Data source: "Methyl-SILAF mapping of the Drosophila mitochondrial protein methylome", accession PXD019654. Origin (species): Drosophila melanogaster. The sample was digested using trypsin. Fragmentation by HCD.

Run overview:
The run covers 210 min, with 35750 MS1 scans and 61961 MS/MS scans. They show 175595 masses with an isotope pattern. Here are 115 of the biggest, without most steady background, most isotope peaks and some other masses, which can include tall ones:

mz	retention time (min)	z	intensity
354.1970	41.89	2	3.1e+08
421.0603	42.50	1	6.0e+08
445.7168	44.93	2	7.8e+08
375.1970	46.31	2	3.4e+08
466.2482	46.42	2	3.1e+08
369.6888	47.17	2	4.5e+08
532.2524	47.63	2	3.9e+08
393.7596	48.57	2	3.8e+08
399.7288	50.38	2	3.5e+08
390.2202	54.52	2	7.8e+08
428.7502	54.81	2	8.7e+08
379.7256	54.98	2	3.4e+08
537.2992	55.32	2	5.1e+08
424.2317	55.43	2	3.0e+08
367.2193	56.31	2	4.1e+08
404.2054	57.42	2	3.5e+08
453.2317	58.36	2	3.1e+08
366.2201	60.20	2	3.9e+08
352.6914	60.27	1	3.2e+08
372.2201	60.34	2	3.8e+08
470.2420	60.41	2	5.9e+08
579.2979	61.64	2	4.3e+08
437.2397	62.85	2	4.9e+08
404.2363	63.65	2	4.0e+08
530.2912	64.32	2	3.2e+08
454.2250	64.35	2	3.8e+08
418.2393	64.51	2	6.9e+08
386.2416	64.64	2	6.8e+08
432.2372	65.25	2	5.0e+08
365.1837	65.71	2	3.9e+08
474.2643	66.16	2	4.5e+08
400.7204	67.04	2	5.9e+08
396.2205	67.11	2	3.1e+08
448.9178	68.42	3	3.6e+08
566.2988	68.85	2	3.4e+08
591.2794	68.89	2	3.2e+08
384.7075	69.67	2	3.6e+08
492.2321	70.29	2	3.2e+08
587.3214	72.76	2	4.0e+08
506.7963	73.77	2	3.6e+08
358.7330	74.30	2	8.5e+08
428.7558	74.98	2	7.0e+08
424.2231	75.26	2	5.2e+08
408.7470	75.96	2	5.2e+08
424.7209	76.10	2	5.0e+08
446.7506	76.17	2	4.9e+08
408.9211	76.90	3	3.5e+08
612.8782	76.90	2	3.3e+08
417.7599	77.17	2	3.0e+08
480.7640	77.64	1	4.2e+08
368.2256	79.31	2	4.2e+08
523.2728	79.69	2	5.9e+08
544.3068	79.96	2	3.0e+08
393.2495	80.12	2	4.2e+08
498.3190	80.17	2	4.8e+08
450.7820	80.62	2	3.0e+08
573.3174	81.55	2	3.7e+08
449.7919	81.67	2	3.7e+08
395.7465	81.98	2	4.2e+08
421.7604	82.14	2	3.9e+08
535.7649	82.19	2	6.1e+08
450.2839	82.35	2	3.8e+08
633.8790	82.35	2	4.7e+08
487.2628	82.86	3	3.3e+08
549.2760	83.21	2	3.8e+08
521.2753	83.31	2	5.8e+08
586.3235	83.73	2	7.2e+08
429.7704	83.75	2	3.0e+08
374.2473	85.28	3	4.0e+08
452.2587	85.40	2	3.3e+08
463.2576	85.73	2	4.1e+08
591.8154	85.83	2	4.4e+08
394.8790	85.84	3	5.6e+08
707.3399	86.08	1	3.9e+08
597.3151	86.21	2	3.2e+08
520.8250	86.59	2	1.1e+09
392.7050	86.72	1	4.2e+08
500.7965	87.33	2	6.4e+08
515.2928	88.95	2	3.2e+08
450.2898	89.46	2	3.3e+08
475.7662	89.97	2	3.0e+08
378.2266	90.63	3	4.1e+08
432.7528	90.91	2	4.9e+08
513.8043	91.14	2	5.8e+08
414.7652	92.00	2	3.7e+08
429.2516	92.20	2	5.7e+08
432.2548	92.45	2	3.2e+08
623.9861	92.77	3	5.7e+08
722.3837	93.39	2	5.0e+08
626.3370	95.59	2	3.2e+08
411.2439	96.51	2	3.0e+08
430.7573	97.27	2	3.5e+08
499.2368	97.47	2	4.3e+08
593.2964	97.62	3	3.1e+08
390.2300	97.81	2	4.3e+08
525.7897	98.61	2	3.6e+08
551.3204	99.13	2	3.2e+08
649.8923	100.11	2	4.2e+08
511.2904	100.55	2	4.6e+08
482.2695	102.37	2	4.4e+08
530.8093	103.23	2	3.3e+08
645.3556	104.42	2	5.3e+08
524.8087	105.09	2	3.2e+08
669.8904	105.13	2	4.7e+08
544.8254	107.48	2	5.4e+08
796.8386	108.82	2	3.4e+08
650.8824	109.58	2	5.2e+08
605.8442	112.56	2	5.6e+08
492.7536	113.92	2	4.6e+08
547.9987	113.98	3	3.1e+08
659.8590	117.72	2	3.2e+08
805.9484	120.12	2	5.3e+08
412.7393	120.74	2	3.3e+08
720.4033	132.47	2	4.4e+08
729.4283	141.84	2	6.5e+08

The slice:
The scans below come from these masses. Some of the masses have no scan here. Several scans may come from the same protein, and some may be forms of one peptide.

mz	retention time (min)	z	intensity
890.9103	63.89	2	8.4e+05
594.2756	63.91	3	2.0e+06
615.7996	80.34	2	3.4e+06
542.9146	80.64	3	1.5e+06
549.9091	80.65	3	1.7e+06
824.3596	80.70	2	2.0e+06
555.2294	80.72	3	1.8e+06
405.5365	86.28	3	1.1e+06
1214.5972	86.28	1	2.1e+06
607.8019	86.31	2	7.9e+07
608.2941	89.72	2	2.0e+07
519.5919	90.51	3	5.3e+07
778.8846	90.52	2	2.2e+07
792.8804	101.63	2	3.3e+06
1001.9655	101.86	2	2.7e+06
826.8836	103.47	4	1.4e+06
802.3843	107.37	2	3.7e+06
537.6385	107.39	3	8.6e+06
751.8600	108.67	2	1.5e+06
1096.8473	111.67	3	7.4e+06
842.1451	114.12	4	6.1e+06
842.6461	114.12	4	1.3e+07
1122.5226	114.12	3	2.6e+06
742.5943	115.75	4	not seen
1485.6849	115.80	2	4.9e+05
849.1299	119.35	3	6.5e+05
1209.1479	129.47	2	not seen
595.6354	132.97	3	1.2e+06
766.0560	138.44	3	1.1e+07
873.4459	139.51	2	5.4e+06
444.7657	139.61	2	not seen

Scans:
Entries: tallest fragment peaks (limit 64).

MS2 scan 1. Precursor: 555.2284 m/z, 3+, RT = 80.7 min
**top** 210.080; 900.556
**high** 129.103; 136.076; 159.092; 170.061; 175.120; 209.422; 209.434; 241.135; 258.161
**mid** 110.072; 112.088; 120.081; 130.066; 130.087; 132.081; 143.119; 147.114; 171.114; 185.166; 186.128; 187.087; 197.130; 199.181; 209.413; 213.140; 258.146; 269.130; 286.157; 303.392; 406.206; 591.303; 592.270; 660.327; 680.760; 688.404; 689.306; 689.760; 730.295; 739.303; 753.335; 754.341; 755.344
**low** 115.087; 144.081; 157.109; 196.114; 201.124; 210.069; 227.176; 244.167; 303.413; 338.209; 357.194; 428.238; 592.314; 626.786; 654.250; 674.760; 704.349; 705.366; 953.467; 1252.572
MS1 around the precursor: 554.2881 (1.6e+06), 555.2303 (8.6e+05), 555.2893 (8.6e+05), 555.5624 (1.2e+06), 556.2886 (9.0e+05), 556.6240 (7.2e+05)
Marked peaks: 175.120 (y1 +R), 406.206 (y4 +GSS), 592.270 (y6 +GE), 755.344 (y7 +Y), 654.250 (y12^2+), 689.760 (y13^2+ +A), 739.303 (y14^2+ +V), 286.157 (b2 +WV), 357.194 (b3 +A), 157.109 (y1-H2O), 680.760 (y13-H2O^2+), 730.295 (y14-H2O^2+), 258.161 (a2), 112.088 (imm(R-NH3)), 136.076 (imm(Y)), 159.092 (imm(W))
Best match: WVAVGDENYGEGSSR and a calcium ion in place of two protons (+37.947 Da), position not fixed by the fragments
Conf.: highly likely, 90%
Source protein: Aconitate hydratase, mitochondrial (mAcon1, Q9VIE8)

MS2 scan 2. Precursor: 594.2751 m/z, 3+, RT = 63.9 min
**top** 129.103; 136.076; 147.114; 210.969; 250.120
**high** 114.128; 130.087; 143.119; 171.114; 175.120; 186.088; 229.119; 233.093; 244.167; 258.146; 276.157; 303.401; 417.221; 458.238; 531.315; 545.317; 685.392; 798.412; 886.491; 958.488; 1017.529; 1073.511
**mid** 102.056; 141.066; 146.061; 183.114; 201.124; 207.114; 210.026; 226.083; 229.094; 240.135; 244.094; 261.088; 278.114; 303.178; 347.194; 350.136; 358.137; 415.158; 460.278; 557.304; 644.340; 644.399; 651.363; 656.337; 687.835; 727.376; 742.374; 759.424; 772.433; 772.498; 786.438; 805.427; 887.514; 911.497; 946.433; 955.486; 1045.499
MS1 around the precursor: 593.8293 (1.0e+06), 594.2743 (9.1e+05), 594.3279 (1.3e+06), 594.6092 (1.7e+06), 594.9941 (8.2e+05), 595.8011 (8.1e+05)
Marked peaks: 175.120 (y1 +R), 303.178 (y2 +Q), 417.221 (y3 +N), 545.317 (y4 +K), 886.491 (y7 +NNI), 1017.529 (y8 +M), 687.835 (y11^2+ +NNE), 278.114 (b2 +NY), 261.088 (b2-NH3), 250.120 (a2), 358.137 (internal ENN), 102.056 (imm(E)), 136.076 (imm(Y))
Best match: NYENNEMNNIKNQR
Conf.: almost certain, 99%
Source protein: Aconitate hydratase, mitochondrial (mAcon1, Q9VIE8)

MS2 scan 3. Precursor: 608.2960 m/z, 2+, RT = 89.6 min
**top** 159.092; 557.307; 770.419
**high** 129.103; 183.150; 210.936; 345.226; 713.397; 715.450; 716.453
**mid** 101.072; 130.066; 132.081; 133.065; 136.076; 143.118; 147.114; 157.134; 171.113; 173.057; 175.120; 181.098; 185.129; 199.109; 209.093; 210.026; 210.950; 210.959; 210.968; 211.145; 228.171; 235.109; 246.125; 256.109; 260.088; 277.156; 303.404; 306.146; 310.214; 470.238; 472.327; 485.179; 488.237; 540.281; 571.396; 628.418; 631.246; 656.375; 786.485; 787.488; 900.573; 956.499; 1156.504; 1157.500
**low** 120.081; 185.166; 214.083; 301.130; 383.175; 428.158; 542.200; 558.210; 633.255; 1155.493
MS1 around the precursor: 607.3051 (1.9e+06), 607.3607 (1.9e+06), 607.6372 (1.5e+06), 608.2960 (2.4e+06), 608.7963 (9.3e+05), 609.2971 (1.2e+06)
Marked peaks: 175.120 (y1 +R), 345.226 (y3 +VA), 557.307 (y5 +PD), 656.375 (y6 +V), 713.397 (y7 +G), 770.419 (y8 +G), 956.499 (y9 +W), 173.057 (b2 +N[+0.9840]G), 260.088 (b3 +S), 540.281 (y5-NH3), 470.238 (y9-NH3^2+), 428.158 (b4-H2O), 485.179 (b5-H2O), 542.200 (b6-H2O), 143.118 (internal VA-CO), 171.113 (internal VA), 301.130 (internal WGG), 159.092 (imm(W))
Best match: N[+0.9840]GSWGGVPDVAR
Conf.: almost certain, 98%
Source protein: Aconitate hydratase, mitochondrial (mAcon1, Q9VIE8)

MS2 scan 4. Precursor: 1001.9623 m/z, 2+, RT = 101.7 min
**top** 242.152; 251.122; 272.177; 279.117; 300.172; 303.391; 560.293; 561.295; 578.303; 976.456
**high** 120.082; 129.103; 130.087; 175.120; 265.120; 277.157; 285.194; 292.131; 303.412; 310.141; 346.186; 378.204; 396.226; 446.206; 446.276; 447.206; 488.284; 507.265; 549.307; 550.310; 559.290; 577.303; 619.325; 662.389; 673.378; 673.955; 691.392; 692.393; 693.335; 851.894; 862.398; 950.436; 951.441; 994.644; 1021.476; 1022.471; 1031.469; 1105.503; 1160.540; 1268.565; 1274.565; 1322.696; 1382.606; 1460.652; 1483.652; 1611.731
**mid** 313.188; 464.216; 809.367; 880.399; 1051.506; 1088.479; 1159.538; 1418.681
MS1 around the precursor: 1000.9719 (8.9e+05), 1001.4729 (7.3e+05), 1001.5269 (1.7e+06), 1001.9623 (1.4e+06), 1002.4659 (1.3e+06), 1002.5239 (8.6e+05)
Marked peaks: 488.284 (y4), 619.325 (y5 +M), 976.456 (y8 +NNE), 1105.503 (y9 +E), 1268.565 (y10 +Y), 1382.606 (y11 +N), 1483.652 (y12 +T), 279.117 (b2 +MF), 129.103 (y1-H2O), 130.087 (y1-NH3), 1088.479 (y9-NH3), 880.399 (b8-H2O), 251.122 (a2), 242.152 (internal IGA), 120.082 (imm(F))
Best match: MFIGATNYENNEMNNIK
Conf.: almost certain, 99%
Source protein: Aconitate hydratase, mitochondrial (mAcon1, Q9VIE8)

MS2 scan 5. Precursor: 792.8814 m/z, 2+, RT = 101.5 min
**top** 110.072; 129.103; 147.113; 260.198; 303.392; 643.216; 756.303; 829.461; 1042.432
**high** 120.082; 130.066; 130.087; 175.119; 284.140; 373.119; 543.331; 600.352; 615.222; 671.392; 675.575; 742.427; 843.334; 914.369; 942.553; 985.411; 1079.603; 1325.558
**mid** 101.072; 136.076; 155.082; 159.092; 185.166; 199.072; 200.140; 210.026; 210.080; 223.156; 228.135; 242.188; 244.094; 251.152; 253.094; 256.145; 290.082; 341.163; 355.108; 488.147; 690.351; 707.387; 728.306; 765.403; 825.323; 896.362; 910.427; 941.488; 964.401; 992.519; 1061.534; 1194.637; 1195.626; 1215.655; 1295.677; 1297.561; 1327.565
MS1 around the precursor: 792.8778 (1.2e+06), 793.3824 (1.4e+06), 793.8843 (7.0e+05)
Marked peaks: 147.113 (y1 +K), 260.198 (y2 +L), 543.331 (y4 +PW), 600.352 (y5 +G), 671.392 (y6 +A), 742.427 (y7 +A), 829.461 (y8 +S), 942.553 (y9 +I), 1079.603 (y10 +H), 1194.637 (y11 +D), 1295.677 (y12 +T), 290.082 (b2 +[+27.9949]-C[+57.0215]T), 643.216 (b5 +TDH), 756.303 (b6 +I), 843.334 (b7 +S), 914.369 (b8 +A), 985.411 (b9 +A), 1042.432 (b10 +G), 1325.558 (b12 +PW), 129.103 (y1-H2O), 130.087 (y1-NH3), 242.188 (y2-H2O), 690.351 (y13-NH3^2+), 373.119 (b3-H2O), 488.147 (b4-H2O), 825.323 (b7-H2O), 896.362 (b8-H2O), 615.222 (a5), 728.306 (a6), 1297.561 (a12), 155.082 (internal GP), 223.156 (internal HI-CO), 251.152 (internal HI), 253.094 (internal DH), 256.145 (internal PW-CO), 284.140 (internal PW), 341.163 (internal GPW), 110.072 (imm(H)), 159.092 (imm(W))
Best match: [+27.9949]-C[+57.0215]TTDHISAAGPWLK
Conf.: highly likely, 85%
Source protein: Aconitate hydratase, mitochondrial (mAcon1, Q9VIE8)

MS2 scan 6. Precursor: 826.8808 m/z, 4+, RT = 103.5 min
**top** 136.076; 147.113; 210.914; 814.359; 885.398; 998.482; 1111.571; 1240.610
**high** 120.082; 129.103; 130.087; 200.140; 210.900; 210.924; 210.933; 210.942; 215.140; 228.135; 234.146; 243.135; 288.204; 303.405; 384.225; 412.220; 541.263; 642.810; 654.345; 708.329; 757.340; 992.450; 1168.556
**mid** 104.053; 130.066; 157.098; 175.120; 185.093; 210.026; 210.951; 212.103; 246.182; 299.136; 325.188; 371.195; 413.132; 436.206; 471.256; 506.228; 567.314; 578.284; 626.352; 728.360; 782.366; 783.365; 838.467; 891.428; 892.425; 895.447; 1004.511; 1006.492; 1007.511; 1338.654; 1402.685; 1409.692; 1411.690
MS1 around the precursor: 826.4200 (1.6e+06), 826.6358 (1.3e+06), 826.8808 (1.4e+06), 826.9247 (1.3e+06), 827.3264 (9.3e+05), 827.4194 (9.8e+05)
Marked peaks: 147.113 (y1 +K), 992.450 (y8), 642.810 (b11^2+), 708.329 (b12^2+ +M), 578.284 (b15^3+ +FIG), 129.103 (y1-H2O), 130.087 (y1-NH3), 471.256 (y4-NH3), 104.053 (imm(M)), 120.082 (imm(F)), 136.076 (imm(Y))
Best match: YRGHLDNISNNMFIGATN[+0.9840]YENNEM[+15.9949]NNIK with an M+1 precursor
Conf.: less likely, 35%
Competing matches: YRGHLDNISNNMFIGATNYENNEM[+15.9949]NNIK with an M+2 precursor - less likely, 20%
Source protein: Aconitate hydratase, mitochondrial (mAcon1, Q9VIE8), if the peptide is right

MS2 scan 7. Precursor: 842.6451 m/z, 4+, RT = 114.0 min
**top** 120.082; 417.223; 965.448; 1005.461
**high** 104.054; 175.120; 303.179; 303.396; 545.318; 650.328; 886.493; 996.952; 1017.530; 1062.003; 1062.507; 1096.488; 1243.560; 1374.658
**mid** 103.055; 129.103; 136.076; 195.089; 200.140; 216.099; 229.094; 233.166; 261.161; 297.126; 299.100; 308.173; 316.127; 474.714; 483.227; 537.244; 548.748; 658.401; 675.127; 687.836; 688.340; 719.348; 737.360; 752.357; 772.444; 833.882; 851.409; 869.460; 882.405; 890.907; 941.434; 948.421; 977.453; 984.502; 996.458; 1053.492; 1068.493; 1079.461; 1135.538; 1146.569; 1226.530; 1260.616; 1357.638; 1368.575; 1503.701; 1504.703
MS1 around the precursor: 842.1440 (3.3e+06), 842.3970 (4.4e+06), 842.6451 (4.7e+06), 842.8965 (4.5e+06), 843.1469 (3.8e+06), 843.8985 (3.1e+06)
Marked peaks: 175.120 (y1 +R), 303.179 (y2 +Q), 417.223 (y3 +N), 545.318 (y4 +K), 658.401 (y5 +I), 772.444 (y6 +N), 886.493 (y7 +N), 1017.530 (y8 +M), 1146.569 (y9 +E), 1260.616 (y10 +N), 1374.658 (y11 +N), 687.836 (y11^2+), 1503.701 (y12 +E), 752.357 (y12^2+), 833.882 (y13^2+ +Y), 890.907 (y14^2+ +N), 941.434 (y15^2+ +T), 1005.461 (y17^2+ +GA), 1062.003 (y18^2+ +I), 1135.538 (y19^2+ +F), 195.089 (b2 +GH), 308.173 (b3 +L), 537.244 (b5 +DN), 650.328 (b6 +I), 737.360 (b7 +S), 851.409 (b8 +N), 965.448 (b9 +N), 483.227 (b9^2+), 1096.488 (b10 +M), 548.748 (b10^2+), 1243.560 (b11 +F), 996.458 (b18^2+), 869.460 (y7-NH3), 1357.638 (y11-NH3), 996.952 (y17-NH3^2+), 1053.492 (y18-NH3^2+), 719.348 (b7-H2O), 948.421 (b9-NH3), 474.714 (b9-NH3^2+), 1079.461 (b10-NH3), 1226.530 (b11-NH3), 1068.493 (a10), 216.099 (internal TN), 229.094 (internal NN), 233.166 (internal FI-CO), 261.161 (internal FI), 316.127 (internal SNN), 104.054 (imm(M)), 120.082 (imm(F)), 136.076 (imm(Y)), 688.340 (y11^2+ isotope), 1062.507 (y18^2+ isotope), 1504.703 (y12 isotope)
Best match: GHLDNISNNMFIGATNYENNEMNNIKNQR with an M+2 precursor
Conf.: almost certain, 99%
Source protein: Aconitate hydratase, mitochondrial (mAcon1, Q9VIE8)

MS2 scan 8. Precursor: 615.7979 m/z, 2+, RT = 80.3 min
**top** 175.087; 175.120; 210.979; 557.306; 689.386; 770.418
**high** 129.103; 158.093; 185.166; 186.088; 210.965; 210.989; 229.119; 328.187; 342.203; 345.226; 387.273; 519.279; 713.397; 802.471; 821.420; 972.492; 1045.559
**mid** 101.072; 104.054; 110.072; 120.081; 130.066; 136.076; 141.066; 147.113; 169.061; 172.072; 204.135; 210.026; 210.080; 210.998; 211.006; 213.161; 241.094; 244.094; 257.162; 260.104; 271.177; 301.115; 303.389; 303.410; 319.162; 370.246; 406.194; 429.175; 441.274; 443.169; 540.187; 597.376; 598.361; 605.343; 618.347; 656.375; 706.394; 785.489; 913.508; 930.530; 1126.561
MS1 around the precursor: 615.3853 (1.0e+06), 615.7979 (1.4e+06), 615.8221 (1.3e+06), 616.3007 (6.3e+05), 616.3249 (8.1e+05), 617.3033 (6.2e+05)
Compared with scan 3, the neutral mass is about 15.00 Da heavier. Shared peaks include scan 3's y1, y3, y5, y6, y7 and y8.
Marked peaks: 175.120 (y1 +R), 345.226 (y3 +VA), 557.306 (y5 +PD), 656.375 (y6 +V), 713.397 (y7 +G), 770.418 (y8 +G), 972.492 (y9 +W[+15.9949]), 172.072 (b2 +NG), 158.093 (y1-NH3), 241.094 (b3-H2O), 443.169 (b4-H2O)
Best match: NGSW[+15.9949]GGVPDVAR
Conf.: highly likely, 90%
Source protein: Aconitate hydratase, mitochondrial (mAcon1, Q9VIE8)

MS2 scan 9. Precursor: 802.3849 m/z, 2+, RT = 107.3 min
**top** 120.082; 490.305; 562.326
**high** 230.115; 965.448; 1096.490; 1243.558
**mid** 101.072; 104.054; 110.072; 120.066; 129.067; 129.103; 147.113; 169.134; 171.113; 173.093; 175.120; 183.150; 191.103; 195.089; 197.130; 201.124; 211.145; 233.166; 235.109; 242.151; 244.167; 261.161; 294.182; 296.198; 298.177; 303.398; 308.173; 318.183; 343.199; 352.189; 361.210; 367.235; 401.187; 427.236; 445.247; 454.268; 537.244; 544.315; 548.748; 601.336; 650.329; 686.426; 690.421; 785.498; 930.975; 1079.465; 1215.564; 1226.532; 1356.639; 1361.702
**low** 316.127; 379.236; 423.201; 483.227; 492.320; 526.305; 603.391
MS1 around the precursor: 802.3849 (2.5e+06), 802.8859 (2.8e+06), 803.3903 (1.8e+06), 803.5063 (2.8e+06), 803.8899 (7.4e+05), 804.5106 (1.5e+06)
Marked peaks: 120.066 (y1 +T), 191.103 (y2 +A), 361.210 (y4 +IG), 195.089 (b2 +GH), 308.173 (b3 +L), 423.201 (b4 +D), 537.244 (b5 +N), 650.329 (b6 +I), 965.448 (b9 +SNN), 483.227 (b9^2+), 1096.490 (b10 +M), 548.748 (b10^2+), 1243.558 (b11 +F), 1356.639 (b12 +I), 173.093 (y2-H2O), 230.115 (y3-H2O), 343.199 (y4-H2O), 1079.465 (b10-NH3), 1226.532 (b11-NH3), 1215.564 (a11), 242.151 (internal IGA), 316.127 (internal SNN), 318.183 (internal FIG), 104.054 (imm(M)), 110.072 (imm(H)), 120.082 (imm(F))
Best match: GHLDNISNNMFIGAT
Conf.: almost certain, 99%
Source protein: Aconitate hydratase, mitochondrial (mAcon1, Q9VIE8)

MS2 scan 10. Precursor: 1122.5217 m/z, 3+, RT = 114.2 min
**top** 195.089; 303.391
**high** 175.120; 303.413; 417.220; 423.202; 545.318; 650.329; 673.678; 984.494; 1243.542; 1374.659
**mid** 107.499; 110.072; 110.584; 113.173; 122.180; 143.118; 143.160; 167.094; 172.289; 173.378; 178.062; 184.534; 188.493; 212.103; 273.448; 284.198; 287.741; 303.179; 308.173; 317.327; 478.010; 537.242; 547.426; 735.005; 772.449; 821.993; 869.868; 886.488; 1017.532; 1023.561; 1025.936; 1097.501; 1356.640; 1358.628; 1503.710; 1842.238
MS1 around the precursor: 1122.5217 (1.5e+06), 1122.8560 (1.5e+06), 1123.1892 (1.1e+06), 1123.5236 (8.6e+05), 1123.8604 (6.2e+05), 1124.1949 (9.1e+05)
Against scan 2, this peptide measures about 1584.74 Da heavier. Recurring here: scan 2's y1, y2, y3, y4, y7 and y8.
Marked peaks: 175.120 (y1 +R), 303.179 (y2 +Q), 417.220 (y3 +N), 545.318 (y4 +K), 772.449 (y6 +NI), 886.488 (y7 +N), 1017.532 (y8 +M), 1374.659 (y11 +NNE), 1503.710 (y12 +E), 1358.628 (y23^2+), 195.089 (b2 +GH), 308.173 (b3 +L), 423.202 (b4 +D), 212.103 (b4^2+), 537.242 (b5 +N), 650.329 (b6 +I), 1243.542 (b11), 1356.640 (b12 +I), 167.094 (a2), 110.072 (imm(H))
Best match: GHLDNISNNMFIGATNYENNEMNNIKNQR
Conf.: almost certain, 99%
Source protein: Aconitate hydratase, mitochondrial (mAcon1, Q9VIE8)

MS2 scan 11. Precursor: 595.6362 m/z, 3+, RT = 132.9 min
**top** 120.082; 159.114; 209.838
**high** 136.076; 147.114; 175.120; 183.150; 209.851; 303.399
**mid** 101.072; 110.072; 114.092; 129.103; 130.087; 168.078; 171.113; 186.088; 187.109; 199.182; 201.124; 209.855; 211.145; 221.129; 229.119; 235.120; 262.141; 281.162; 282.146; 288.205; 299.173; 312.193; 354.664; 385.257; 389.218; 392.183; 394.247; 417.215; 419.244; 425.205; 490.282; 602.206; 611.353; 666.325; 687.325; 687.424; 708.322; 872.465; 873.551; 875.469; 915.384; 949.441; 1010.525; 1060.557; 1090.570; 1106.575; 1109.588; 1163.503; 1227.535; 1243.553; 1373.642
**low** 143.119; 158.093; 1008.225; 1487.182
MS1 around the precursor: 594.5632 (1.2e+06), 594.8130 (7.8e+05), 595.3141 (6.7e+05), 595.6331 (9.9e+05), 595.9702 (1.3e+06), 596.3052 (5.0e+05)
Marked peaks: none
Best match: unknown

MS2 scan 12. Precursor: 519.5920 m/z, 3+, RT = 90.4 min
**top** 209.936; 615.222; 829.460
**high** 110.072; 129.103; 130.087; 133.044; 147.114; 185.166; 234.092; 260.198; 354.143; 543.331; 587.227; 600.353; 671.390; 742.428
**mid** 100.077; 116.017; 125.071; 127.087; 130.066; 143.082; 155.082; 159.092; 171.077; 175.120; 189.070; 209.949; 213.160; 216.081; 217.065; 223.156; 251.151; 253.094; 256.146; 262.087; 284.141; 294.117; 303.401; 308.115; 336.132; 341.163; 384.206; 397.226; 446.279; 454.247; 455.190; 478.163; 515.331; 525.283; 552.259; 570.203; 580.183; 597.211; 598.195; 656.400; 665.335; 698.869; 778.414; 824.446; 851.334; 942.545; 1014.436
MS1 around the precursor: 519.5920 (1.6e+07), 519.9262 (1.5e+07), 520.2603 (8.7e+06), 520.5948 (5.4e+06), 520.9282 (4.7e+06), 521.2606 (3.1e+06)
Against scan 5, the neutral mass is about 27.99 Da lighter. The peaks in common include scan 5's y1, y2, y4, y5, y6, y7, y8 and y9. Shifted by that mass: scan 5's b2 to 262.087, b5 to 615.222, b10 to 1014.436.
Marked peaks: 147.114 (y1 +K), 260.198 (y2 +L), 446.279 (y3 +W), 543.331 (y4 +P), 600.353 (y5 +G), 671.390 (y6 +A), 742.428 (y7 +A), 829.460 (y8 +S), 942.545 (y9 +I), 698.869 (y13^2+), 262.087 (b2 +C[+57.0215]T), 478.163 (b4 +TD), 615.222 (b5 +H), 308.115 (b5^2+), 1014.436 (b10), 129.103 (y1-H2O), 130.087 (y1-NH3), 597.211 (b5-H2O), 133.044 (a1), 234.092 (a2), 587.227 (a5), 127.087 (internal GP-CO), 143.082 (internal AA), 155.082 (internal GP), 223.156 (internal HI-CO), 251.151 (internal HI), 253.094 (internal DH), 256.146 (internal PW-CO), 284.141 (internal PW), 336.132 (internal TDH-H2O), 341.163 (internal GPW), 354.143 (internal TDH), 397.226 (internal PWL), 454.247 (internal GPWL), 455.190 (internal TTDH), 110.072 (imm(H)), 159.092 (imm(W))
Best match: C[+57.0215]TTDHISAAGPWLK
Conf.: almost certain, 99%
Source protein: Aconitate hydratase, mitochondrial (mAcon1, Q9VIE8)

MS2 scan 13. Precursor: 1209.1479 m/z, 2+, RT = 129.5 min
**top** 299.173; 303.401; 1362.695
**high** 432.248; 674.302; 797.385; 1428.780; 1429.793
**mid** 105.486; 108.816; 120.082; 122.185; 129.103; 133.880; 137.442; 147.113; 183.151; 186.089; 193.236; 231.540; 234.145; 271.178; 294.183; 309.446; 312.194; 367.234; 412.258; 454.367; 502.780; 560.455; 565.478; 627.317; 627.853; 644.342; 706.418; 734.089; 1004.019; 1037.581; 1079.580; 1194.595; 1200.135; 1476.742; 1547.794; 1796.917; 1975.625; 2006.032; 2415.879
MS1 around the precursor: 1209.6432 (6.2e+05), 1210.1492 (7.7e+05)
Marked peaks: 147.113 (y1 +K), 234.145 (y2 +S), 432.248 (y4 +PT), 1079.580 (y9), 1362.695 (y12 +PAD), 1476.742 (y13 +N), 2006.032 (y18), 186.089 (b2 +QG), 299.173 (b3 +L), 412.258 (b4 +L), 129.103 (y1-H2O), 706.418 (b7-NH3), 1037.581 (b10-H2O), 271.178 (a3), 1200.135 (prec-H2O^2+), 294.183 (internal PLT-H2O), 312.194 (internal PLT), 644.342 (internal PLTFAN), 120.082 (imm(F))
Best match: QGLLPLTFANPADYDKIQPTSK
Conf.: almost certain, 99%
Source protein: Aconitate hydratase, mitochondrial (mAcon1, Q9VIE8)

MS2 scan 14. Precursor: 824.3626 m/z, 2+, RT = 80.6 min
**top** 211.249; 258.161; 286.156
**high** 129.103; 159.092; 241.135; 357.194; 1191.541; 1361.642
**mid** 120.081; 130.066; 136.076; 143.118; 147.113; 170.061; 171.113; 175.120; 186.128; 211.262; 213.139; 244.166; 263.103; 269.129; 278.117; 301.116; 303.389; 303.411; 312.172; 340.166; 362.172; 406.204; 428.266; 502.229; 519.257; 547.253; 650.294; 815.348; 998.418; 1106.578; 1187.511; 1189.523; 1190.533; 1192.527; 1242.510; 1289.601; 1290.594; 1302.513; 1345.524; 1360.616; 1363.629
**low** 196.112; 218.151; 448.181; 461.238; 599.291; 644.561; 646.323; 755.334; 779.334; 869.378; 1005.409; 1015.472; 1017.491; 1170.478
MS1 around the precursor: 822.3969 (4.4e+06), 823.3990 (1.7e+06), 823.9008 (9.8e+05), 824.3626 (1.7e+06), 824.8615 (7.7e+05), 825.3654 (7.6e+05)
Against scan 1, the neutral mass is about 15.95 Da lighter. Shared peaks include scan 1's b2, b3, y1, y4 and y7.
Marked peaks: 175.120 (y1 +R), 406.204 (y4 +GSS), 755.334 (y7 +YGE), 869.378 (y8 +N), 998.418 (y9 +E), 286.156 (b2 +WV), 357.194 (b3 +A), 650.294 (b6 +VGD[+21.9819]), 779.334 (b7 +E), 1242.510 (b11), 1345.524 (y13-NH3), 258.161 (a2), 815.348 (prec-H2O^2+), 136.076 (imm(Y)), 159.092 (imm(W))
Best match: WVAVGDENYGEGSSR with a sodium ion in place of a proton (+21.982 Da); the site is not settled
Conf.: highly likely, 90%
Source protein: Aconitate hydratase, mitochondrial (mAcon1, Q9VIE8)

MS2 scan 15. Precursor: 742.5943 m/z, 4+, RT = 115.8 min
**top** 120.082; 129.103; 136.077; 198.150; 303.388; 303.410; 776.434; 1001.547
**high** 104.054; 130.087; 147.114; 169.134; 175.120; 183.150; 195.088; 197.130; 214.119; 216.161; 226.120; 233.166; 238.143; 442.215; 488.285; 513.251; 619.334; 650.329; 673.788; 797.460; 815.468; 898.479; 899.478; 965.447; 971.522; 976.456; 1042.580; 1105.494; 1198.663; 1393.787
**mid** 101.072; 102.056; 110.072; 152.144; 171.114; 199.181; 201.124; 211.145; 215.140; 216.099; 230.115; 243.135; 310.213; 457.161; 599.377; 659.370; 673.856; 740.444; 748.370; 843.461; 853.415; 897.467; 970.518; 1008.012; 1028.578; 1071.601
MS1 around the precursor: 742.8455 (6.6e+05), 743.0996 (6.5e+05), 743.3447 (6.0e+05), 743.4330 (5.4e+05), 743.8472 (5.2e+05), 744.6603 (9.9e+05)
Against scan 10, this peptide measures about 398.20 Da lighter. The peaks in common include scan 10's b2 and b6. Moved by the same mass: scan 10's y7 to 488.285 (y4 here), y11 to 976.456 (y8 here), y12 to 1105.494 (y9 here).
Marked peaks: 147.114 (y1 +K), 488.285 (y4 +NNI), 748.370 (y6 +EM), 976.456 (y8 +NN), 1105.494 (y9 +E), 195.088 (b2 +GH), 650.329 (b6), 965.447 (b9 +SNN), 129.103 (y1-H2O), 130.087 (y1-NH3), 230.115 (internal GAT), 102.056 (imm(E)), 104.054 (imm(M)), 110.072 (imm(H)), 120.082 (imm(F)), 136.077 (imm(Y))
Best match: GHLDNISNNMFIGATNYENNEMNNIK
Conf.: highly likely, 90%
Source protein: Aconitate hydratase, mitochondrial (mAcon1, Q9VIE8)

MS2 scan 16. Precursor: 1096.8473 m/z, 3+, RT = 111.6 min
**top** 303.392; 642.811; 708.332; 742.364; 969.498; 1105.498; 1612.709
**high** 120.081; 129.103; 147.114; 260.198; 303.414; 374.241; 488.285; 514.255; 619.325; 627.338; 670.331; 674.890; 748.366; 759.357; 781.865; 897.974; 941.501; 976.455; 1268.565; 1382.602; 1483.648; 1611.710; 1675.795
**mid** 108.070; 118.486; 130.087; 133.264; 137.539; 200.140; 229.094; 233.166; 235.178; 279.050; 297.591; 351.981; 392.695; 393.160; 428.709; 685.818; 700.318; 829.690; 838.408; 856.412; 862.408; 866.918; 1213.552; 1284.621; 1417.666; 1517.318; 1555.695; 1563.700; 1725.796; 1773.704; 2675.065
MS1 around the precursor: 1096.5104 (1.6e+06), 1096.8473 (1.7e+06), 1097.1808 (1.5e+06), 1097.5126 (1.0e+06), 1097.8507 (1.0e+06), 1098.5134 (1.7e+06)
Marked peaks: 147.114 (y1 +K), 260.198 (y2 +I), 374.241 (y3 +N), 488.285 (y4 +N), 619.325 (y5 +M), 748.366 (y6 +E), 862.408 (y7 +N), 976.455 (y8 +N), 1105.498 (y9 +E), 1268.565 (y10 +Y), 1382.602 (y11 +N), 1483.648 (y12 +T), 1611.710 (y14 +GA), 514.255 (b4), 627.338 (b5 +L), 742.364 (b6 +D), 856.412 (b7 +N), 428.709 (b7^2+), 969.498 (b8 +I), 1284.621 (b11 +SNN), 642.811 (b11^2+), 708.332 (b12^2+ +M), 781.865 (b13^2+ +F), 1675.795 (b14 +I), 838.408 (b14^2+), 866.918 (b15^2+ +G), 129.103 (y1-H2O), 130.087 (y1-NH3), 941.501 (a8), 229.094 (internal NN), 393.160 (internal NMF), 120.081 (imm(F)), 1612.709 (y14 isotope)
Best match: YRGHLDNISNNMFIGATNYENNEMNNIK with an M+2 precursor
Conf.: almost certain, 98%
Source protein: Aconitate hydratase, mitochondrial (mAcon1, Q9VIE8)

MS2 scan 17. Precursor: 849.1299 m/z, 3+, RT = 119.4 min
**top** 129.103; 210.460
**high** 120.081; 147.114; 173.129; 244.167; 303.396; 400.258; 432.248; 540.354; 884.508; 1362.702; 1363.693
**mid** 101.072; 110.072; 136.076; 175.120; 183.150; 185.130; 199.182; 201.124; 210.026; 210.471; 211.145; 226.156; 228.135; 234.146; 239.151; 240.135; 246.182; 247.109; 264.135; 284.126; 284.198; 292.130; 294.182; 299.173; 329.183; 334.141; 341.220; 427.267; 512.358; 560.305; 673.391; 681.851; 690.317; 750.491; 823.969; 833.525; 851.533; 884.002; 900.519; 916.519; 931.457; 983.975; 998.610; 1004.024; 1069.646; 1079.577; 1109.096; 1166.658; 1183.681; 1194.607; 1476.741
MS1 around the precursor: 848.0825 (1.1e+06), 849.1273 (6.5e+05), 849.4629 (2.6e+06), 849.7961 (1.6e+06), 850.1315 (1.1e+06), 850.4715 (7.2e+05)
Compared with scan 13, the neutral mass is about 128.09 Da heavier. Recurring here: that scan's y1, y2, y4, y9, y12 and y13. Shifted by that mass: scan 13's b3 to 427.267 (b4 here), b4 to 540.354 (b5 here).
Marked peaks: 147.114 (y1 +K), 234.146 (y2 +S), 432.248 (y4 +PT), 560.305 (y5 +Q), 673.391 (y6 +I), 916.519 (y8 +DK), 1079.577 (y9 +Y), 1194.607 (y10 +D), 1362.702 (y12 +PA), 681.851 (y12^2+), 1476.741 (y13 +N), 427.267 (b4), 540.354 (b5 +L), 750.491 (b7 +PL), 851.533 (b8 +T), 998.610 (b9 +F), 1069.646 (b10 +A), 1183.681 (b11 +N), 129.103 (y1-H2O), 239.151 (b2-H2O), 240.135 (b2-NH3), 833.525 (b8-H2O), 1166.658 (b11-NH3), 512.358 (a5), 284.126 (internal PAD), 284.198 (internal GLL), 299.173 (internal QGL), 690.317 (internal PADYDK), 101.072 (imm(Q)), 120.081 (imm(F)), 136.076 (imm(Y)), 1363.693 (y12 isotope)
Best match: KQGLLPLTFANPADYDKIQPTSK
Conf.: almost certain, 99%
Source protein: Aconitate hydratase, mitochondrial (mAcon1, Q9VIE8)

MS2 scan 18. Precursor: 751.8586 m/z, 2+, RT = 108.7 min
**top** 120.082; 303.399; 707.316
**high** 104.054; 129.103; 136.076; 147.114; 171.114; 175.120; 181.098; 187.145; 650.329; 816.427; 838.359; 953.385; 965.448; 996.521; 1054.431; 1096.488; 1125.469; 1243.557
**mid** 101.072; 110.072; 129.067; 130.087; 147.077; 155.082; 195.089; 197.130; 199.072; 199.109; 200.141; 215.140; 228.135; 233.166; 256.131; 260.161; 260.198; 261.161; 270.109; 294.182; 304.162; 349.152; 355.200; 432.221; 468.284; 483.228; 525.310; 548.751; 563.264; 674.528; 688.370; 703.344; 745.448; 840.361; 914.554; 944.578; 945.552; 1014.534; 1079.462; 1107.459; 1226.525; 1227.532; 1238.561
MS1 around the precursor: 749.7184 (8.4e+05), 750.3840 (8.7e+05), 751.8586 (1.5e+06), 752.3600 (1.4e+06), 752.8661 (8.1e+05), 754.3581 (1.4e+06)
Compared with scan 9, this peptide measures about 101.05 Da lighter. Shared peaks include that scan's b2, b6, b9, b9^2+, b10, b10^2+ and b11. Shifted by that mass: that scan's y4 to 260.161 (y3 here).
Marked peaks: 147.077 (y2 +GA), 260.161 (y3 +I), 195.089 (b2 +GH), 650.329 (b6), 965.448 (b9 +SNN), 483.228 (b9^2+), 1096.488 (b10 +M), 548.751 (b10^2+), 1243.557 (b11 +F), 129.067 (y2-H2O), 1079.462 (b10-NH3), 1226.525 (b11-NH3), 104.054 (imm(M)), 110.072 (imm(H)), 120.082 (imm(F)), 1227.532 (b11-NH3 isotope)
Best match: GHLDNISNNMFIGA
Conf.: highly likely, 85%
Source protein: Aconitate hydratase, mitochondrial (mAcon1, Q9VIE8)

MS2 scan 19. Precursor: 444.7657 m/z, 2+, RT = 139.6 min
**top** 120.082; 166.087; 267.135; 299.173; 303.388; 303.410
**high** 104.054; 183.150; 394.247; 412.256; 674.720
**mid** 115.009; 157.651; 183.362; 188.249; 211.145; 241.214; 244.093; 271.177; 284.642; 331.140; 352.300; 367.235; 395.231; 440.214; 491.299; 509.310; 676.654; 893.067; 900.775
Marked peaks: 166.087 (y1 +F), 267.135 (y2 +T), 299.173 (b3 +QGL), 412.256 (b4 +L), 509.310 (b5 +P), 394.247 (b4-H2O), 395.231 (b4-NH3), 491.299 (b5-H2O), 271.177 (a3), 183.150 (internal LP-CO), 211.145 (internal LP), 120.082 (imm(F))
Best match: QGLLPLTF
Conf.: almost certain, 99%
Source protein: Aconitate hydratase, mitochondrial (mAcon1, Q9VIE8)

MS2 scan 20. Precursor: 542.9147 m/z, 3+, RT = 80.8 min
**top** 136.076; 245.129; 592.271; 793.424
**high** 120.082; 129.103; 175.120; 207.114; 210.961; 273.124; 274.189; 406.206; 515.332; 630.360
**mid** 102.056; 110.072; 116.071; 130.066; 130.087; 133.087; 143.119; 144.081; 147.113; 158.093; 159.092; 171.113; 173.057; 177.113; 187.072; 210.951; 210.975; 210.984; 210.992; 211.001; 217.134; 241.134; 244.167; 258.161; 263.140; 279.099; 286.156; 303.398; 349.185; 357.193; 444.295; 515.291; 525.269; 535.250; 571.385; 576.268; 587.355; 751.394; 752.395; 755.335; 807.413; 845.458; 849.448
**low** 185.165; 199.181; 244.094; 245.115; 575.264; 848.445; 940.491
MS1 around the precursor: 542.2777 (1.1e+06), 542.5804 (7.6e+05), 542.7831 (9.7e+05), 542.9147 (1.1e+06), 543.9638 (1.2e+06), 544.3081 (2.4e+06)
Marked peaks: 175.120 (y1 +R), 349.185 (y3 +SS), 406.206 (y4 +G), 535.250 (y5 +E), 592.271 (y6 +G), 755.335 (y7 +Y), 286.156 (b2 +WV), 357.193 (b3 +A), 158.093 (y1-NH3), 258.161 (a2), 244.094 (internal GEG), 102.056 (imm(E)), 136.076 (imm(Y)), 159.092 (imm(W))
Best match: WVAVGDENYGEGSSR with an M+1 precursor
Conf.: almost certain, 99%
Source protein: Aconitate hydratase, mitochondrial (mAcon1, Q9VIE8)

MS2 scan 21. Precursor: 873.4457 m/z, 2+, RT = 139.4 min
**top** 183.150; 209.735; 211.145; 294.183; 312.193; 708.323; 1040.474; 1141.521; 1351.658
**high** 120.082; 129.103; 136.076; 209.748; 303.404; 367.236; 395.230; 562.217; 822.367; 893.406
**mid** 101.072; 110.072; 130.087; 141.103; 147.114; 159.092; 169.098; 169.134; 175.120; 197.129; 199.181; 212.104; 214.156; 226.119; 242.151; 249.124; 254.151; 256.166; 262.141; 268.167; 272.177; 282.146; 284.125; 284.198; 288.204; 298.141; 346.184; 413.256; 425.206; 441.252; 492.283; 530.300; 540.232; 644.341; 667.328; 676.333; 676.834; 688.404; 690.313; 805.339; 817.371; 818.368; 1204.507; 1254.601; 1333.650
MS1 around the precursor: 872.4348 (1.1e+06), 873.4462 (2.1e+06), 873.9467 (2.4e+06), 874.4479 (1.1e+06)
Marked peaks: 147.114 (y1 +K), 262.141 (y2 +D), 425.206 (y3 +Y), 540.232 (y4 +D), 708.323 (y6 +PA), 822.367 (y7 +N), 893.406 (y8 +A), 1040.474 (y9 +F), 1141.521 (y10 +T), 1254.601 (y11 +L), 1351.658 (y12 +P), 676.333 (y12^2+), 282.146 (b3 +[-17.0265]-QGL), 395.230 (b4 +L), 492.283 (b5 +P), 129.103 (y1-H2O), 130.087 (y1-NH3), 690.313 (y6-H2O), 805.339 (y7-NH3), 1333.650 (y12-H2O), 667.328 (y12-H2O^2+), 688.404 (b7-H2O), 254.151 (a3), 367.236 (a4), 141.103 (internal PA-CO), 169.098 (internal PA), 183.150 (internal LP-CO), 211.145 (internal LP), 212.104 (internal NP), 249.124 (internal TF), 284.125 (internal PAD), 284.198 (internal GLL), 294.183 (internal PLT-H2O), 312.193 (internal PLT), 530.300 (internal PLTFA), 562.217 (internal PADYD), 644.341 (internal PLTFAN), 101.072 (imm(Q)), 120.082 (imm(F)), 136.076 (imm(Y)), 676.834 (y12^2+ isotope)
Best match: [-17.0265]-QGLLPLTFANPADYDK
Conf.: almost certain, 99%
Source protein: Aconitate hydratase, mitochondrial (mAcon1, Q9VIE8)

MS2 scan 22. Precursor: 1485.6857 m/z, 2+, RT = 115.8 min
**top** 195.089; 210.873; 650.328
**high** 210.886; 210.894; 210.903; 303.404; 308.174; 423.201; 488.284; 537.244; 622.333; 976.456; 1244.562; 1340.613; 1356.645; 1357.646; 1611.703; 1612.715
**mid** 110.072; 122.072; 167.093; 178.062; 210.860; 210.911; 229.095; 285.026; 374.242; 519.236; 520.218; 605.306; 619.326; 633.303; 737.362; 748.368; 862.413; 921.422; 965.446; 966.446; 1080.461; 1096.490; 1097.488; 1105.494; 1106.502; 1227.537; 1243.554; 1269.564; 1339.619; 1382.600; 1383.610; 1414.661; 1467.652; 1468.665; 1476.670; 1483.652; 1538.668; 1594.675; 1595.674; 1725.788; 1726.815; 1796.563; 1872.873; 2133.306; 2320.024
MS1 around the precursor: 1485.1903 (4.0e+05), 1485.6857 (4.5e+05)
Marked peaks: 374.242 (y3 +NIK), 488.284 (y4 +N), 619.326 (y5 +M), 748.368 (y6 +E), 862.413 (y7 +N), 976.456 (y8 +N), 1105.494 (y9 +E), 1382.600 (y11 +NY), 1483.652 (y12 +T), 1611.703 (y14 +GA), 195.089 (b2 +GH), 308.174 (b3 +L), 423.201 (b4 +D), 537.244 (b5 +N), 650.328 (b6 +I), 737.362 (b7 +S), 965.446 (b9 +NN), 1096.490 (b10 +M), 1243.554 (b11 +F), 1356.645 (b12 +I), 1594.675 (y14-NH3), 519.236 (b5-H2O), 520.218 (b5-NH3), 633.303 (b6-NH3), 1339.619 (b12-NH3), 167.093 (a2), 622.333 (a6), 229.095 (internal NN), 110.072 (imm(H)), 966.446 (b9 isotope), 1097.488 (b10 isotope), 1106.502 (y9 isotope), 1244.562 (b11 isotope), 1340.613 (b12-NH3 isotope), 1357.646 (b12 isotope), 1383.610 (y11 isotope), 1595.674 (y14-NH3 isotope), 1612.715 (y14 isotope)
Best match: GHLDNISNNMFIGATNYENNEMNNIK with an M+3 precursor
Conf.: highly likely, 90%
Source protein: Aconitate hydratase, mitochondrial (mAcon1, Q9VIE8)

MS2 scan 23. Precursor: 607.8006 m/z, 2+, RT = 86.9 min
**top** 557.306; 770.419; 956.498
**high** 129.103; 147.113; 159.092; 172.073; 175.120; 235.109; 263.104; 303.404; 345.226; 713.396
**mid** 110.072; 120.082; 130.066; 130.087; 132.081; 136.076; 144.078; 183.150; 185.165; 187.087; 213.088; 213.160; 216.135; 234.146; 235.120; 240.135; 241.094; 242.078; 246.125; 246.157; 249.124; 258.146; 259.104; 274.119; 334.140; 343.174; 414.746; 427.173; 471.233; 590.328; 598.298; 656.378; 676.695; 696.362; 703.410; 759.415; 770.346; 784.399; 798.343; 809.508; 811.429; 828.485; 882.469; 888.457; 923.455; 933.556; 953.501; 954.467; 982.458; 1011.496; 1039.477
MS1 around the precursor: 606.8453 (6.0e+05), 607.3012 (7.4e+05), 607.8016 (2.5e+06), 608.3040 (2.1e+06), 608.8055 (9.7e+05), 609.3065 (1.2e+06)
Compared with scan 3, the neutral mass is about 0.99 Da lighter. Shared peaks include that scan's y1, y3, y5, y6, y7, y8 and y9. Moved by the same mass: scan 3's b3 to 259.104.
Marked peaks: 175.120 (y1 +R), 246.157 (y2 +A), 345.226 (y3 +V), 557.306 (y5 +PD), 656.378 (y6 +V), 713.396 (y7 +G), 770.419 (y8 +G), 956.498 (y9 +W), 172.073 (b2 +NG), 259.104 (b3 +S), 241.094 (b3-H2O), 242.078 (b3-NH3), 427.173 (b4-H2O), 144.078 (a2), 213.088 (internal PD), 246.125 (internal SW-CO), 274.119 (internal SW), 159.092 (imm(W))
Best match: NGSWGGVPDVAR
Conf.: almost certain, 99%
Source protein: Aconitate hydratase, mitochondrial (mAcon1, Q9VIE8)

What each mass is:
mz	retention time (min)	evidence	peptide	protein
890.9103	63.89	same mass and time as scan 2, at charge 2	NYENNEMNNIKNQR	mAcon1
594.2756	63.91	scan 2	NYENNEMNNIKNQR	mAcon1
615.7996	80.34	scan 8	NGSW[+15.9949]GGVPDVAR	mAcon1
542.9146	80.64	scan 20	WVAVGDENYGEGSSR with an M+1 precursor	mAcon1
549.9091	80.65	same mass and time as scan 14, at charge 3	WVAVGDENYGEGSSR + a sodium ion in place of a proton (+21.982 Da) (site open)	mAcon1
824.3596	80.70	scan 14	WVAVGDENYGEGSSR and a sodium ion in place of a proton (+21.982 Da), position not fixed by the fragments	mAcon1
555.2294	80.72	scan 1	WVAVGDENYGEGSSR + a calcium ion in place of two protons (+37.947 Da) (site open)	mAcon1
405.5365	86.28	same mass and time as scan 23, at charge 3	NGSWGGVPDVAR	mAcon1
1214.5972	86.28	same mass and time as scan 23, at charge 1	NGSWGGVPDVAR	mAcon1
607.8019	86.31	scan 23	NGSWGGVPDVAR	mAcon1
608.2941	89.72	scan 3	N[+0.9840]GSWGGVPDVAR	mAcon1
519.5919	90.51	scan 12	C[+57.0215]TTDHISAAGPWLK	mAcon1
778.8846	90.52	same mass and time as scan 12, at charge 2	C[+57.0215]TTDHISAAGPWLK	mAcon1
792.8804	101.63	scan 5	[+27.9949]-C[+57.0215]TTDHISAAGPWLK	mAcon1
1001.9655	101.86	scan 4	MFIGATNYENNEMNNIK	mAcon1
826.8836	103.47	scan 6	YRGHLDNISNNMFIGATN[+0.9840]YENNEM[+15.9949]NNIK with an M+1 precursor (only a guess)	mAcon1, if the peptide is right
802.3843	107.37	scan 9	GHLDNISNNMFIGAT	mAcon1
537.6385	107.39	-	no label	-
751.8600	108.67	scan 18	GHLDNISNNMFIGA	mAcon1
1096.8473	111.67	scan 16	YRGHLDNISNNMFIGATNYENNEMNNIK with an M+2 precursor	mAcon1
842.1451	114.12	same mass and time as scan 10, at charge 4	GHLDNISNNMFIGATNYENNEMNNIKNQR	mAcon1
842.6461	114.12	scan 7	GHLDNISNNMFIGATNYENNEMNNIKNQR with an M+2 precursor	mAcon1
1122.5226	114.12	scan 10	GHLDNISNNMFIGATNYENNEMNNIKNQR	mAcon1
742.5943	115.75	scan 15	GHLDNISNNMFIGATNYENNEMNNIK	mAcon1
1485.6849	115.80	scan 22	GHLDNISNNMFIGATNYENNEMNNIK with an M+3 precursor	mAcon1
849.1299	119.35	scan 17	KQGLLPLTFANPADYDKIQPTSK	mAcon1
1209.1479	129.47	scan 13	QGLLPLTFANPADYDKIQPTSK	mAcon1
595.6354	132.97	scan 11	no label	-
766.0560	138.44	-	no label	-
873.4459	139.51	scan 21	[-17.0265]-QGLLPLTFANPADYDK	mAcon1
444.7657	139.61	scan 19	QGLLPLTF	mAcon1

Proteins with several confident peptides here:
- Scans 1, 2, 3, 4, 5, 7, 8, 9, 10, 12, 13, 14, 15, 16, 17, 18, 19, 20, 21, 22 and 23: 14 peptides of Aconitate hydratase, mitochondrial (mAcon1, Q9VIE8). These scans cover residues 600-656, 665-679 and 709-731 of its 787 residues. Scan 6 may belong here too.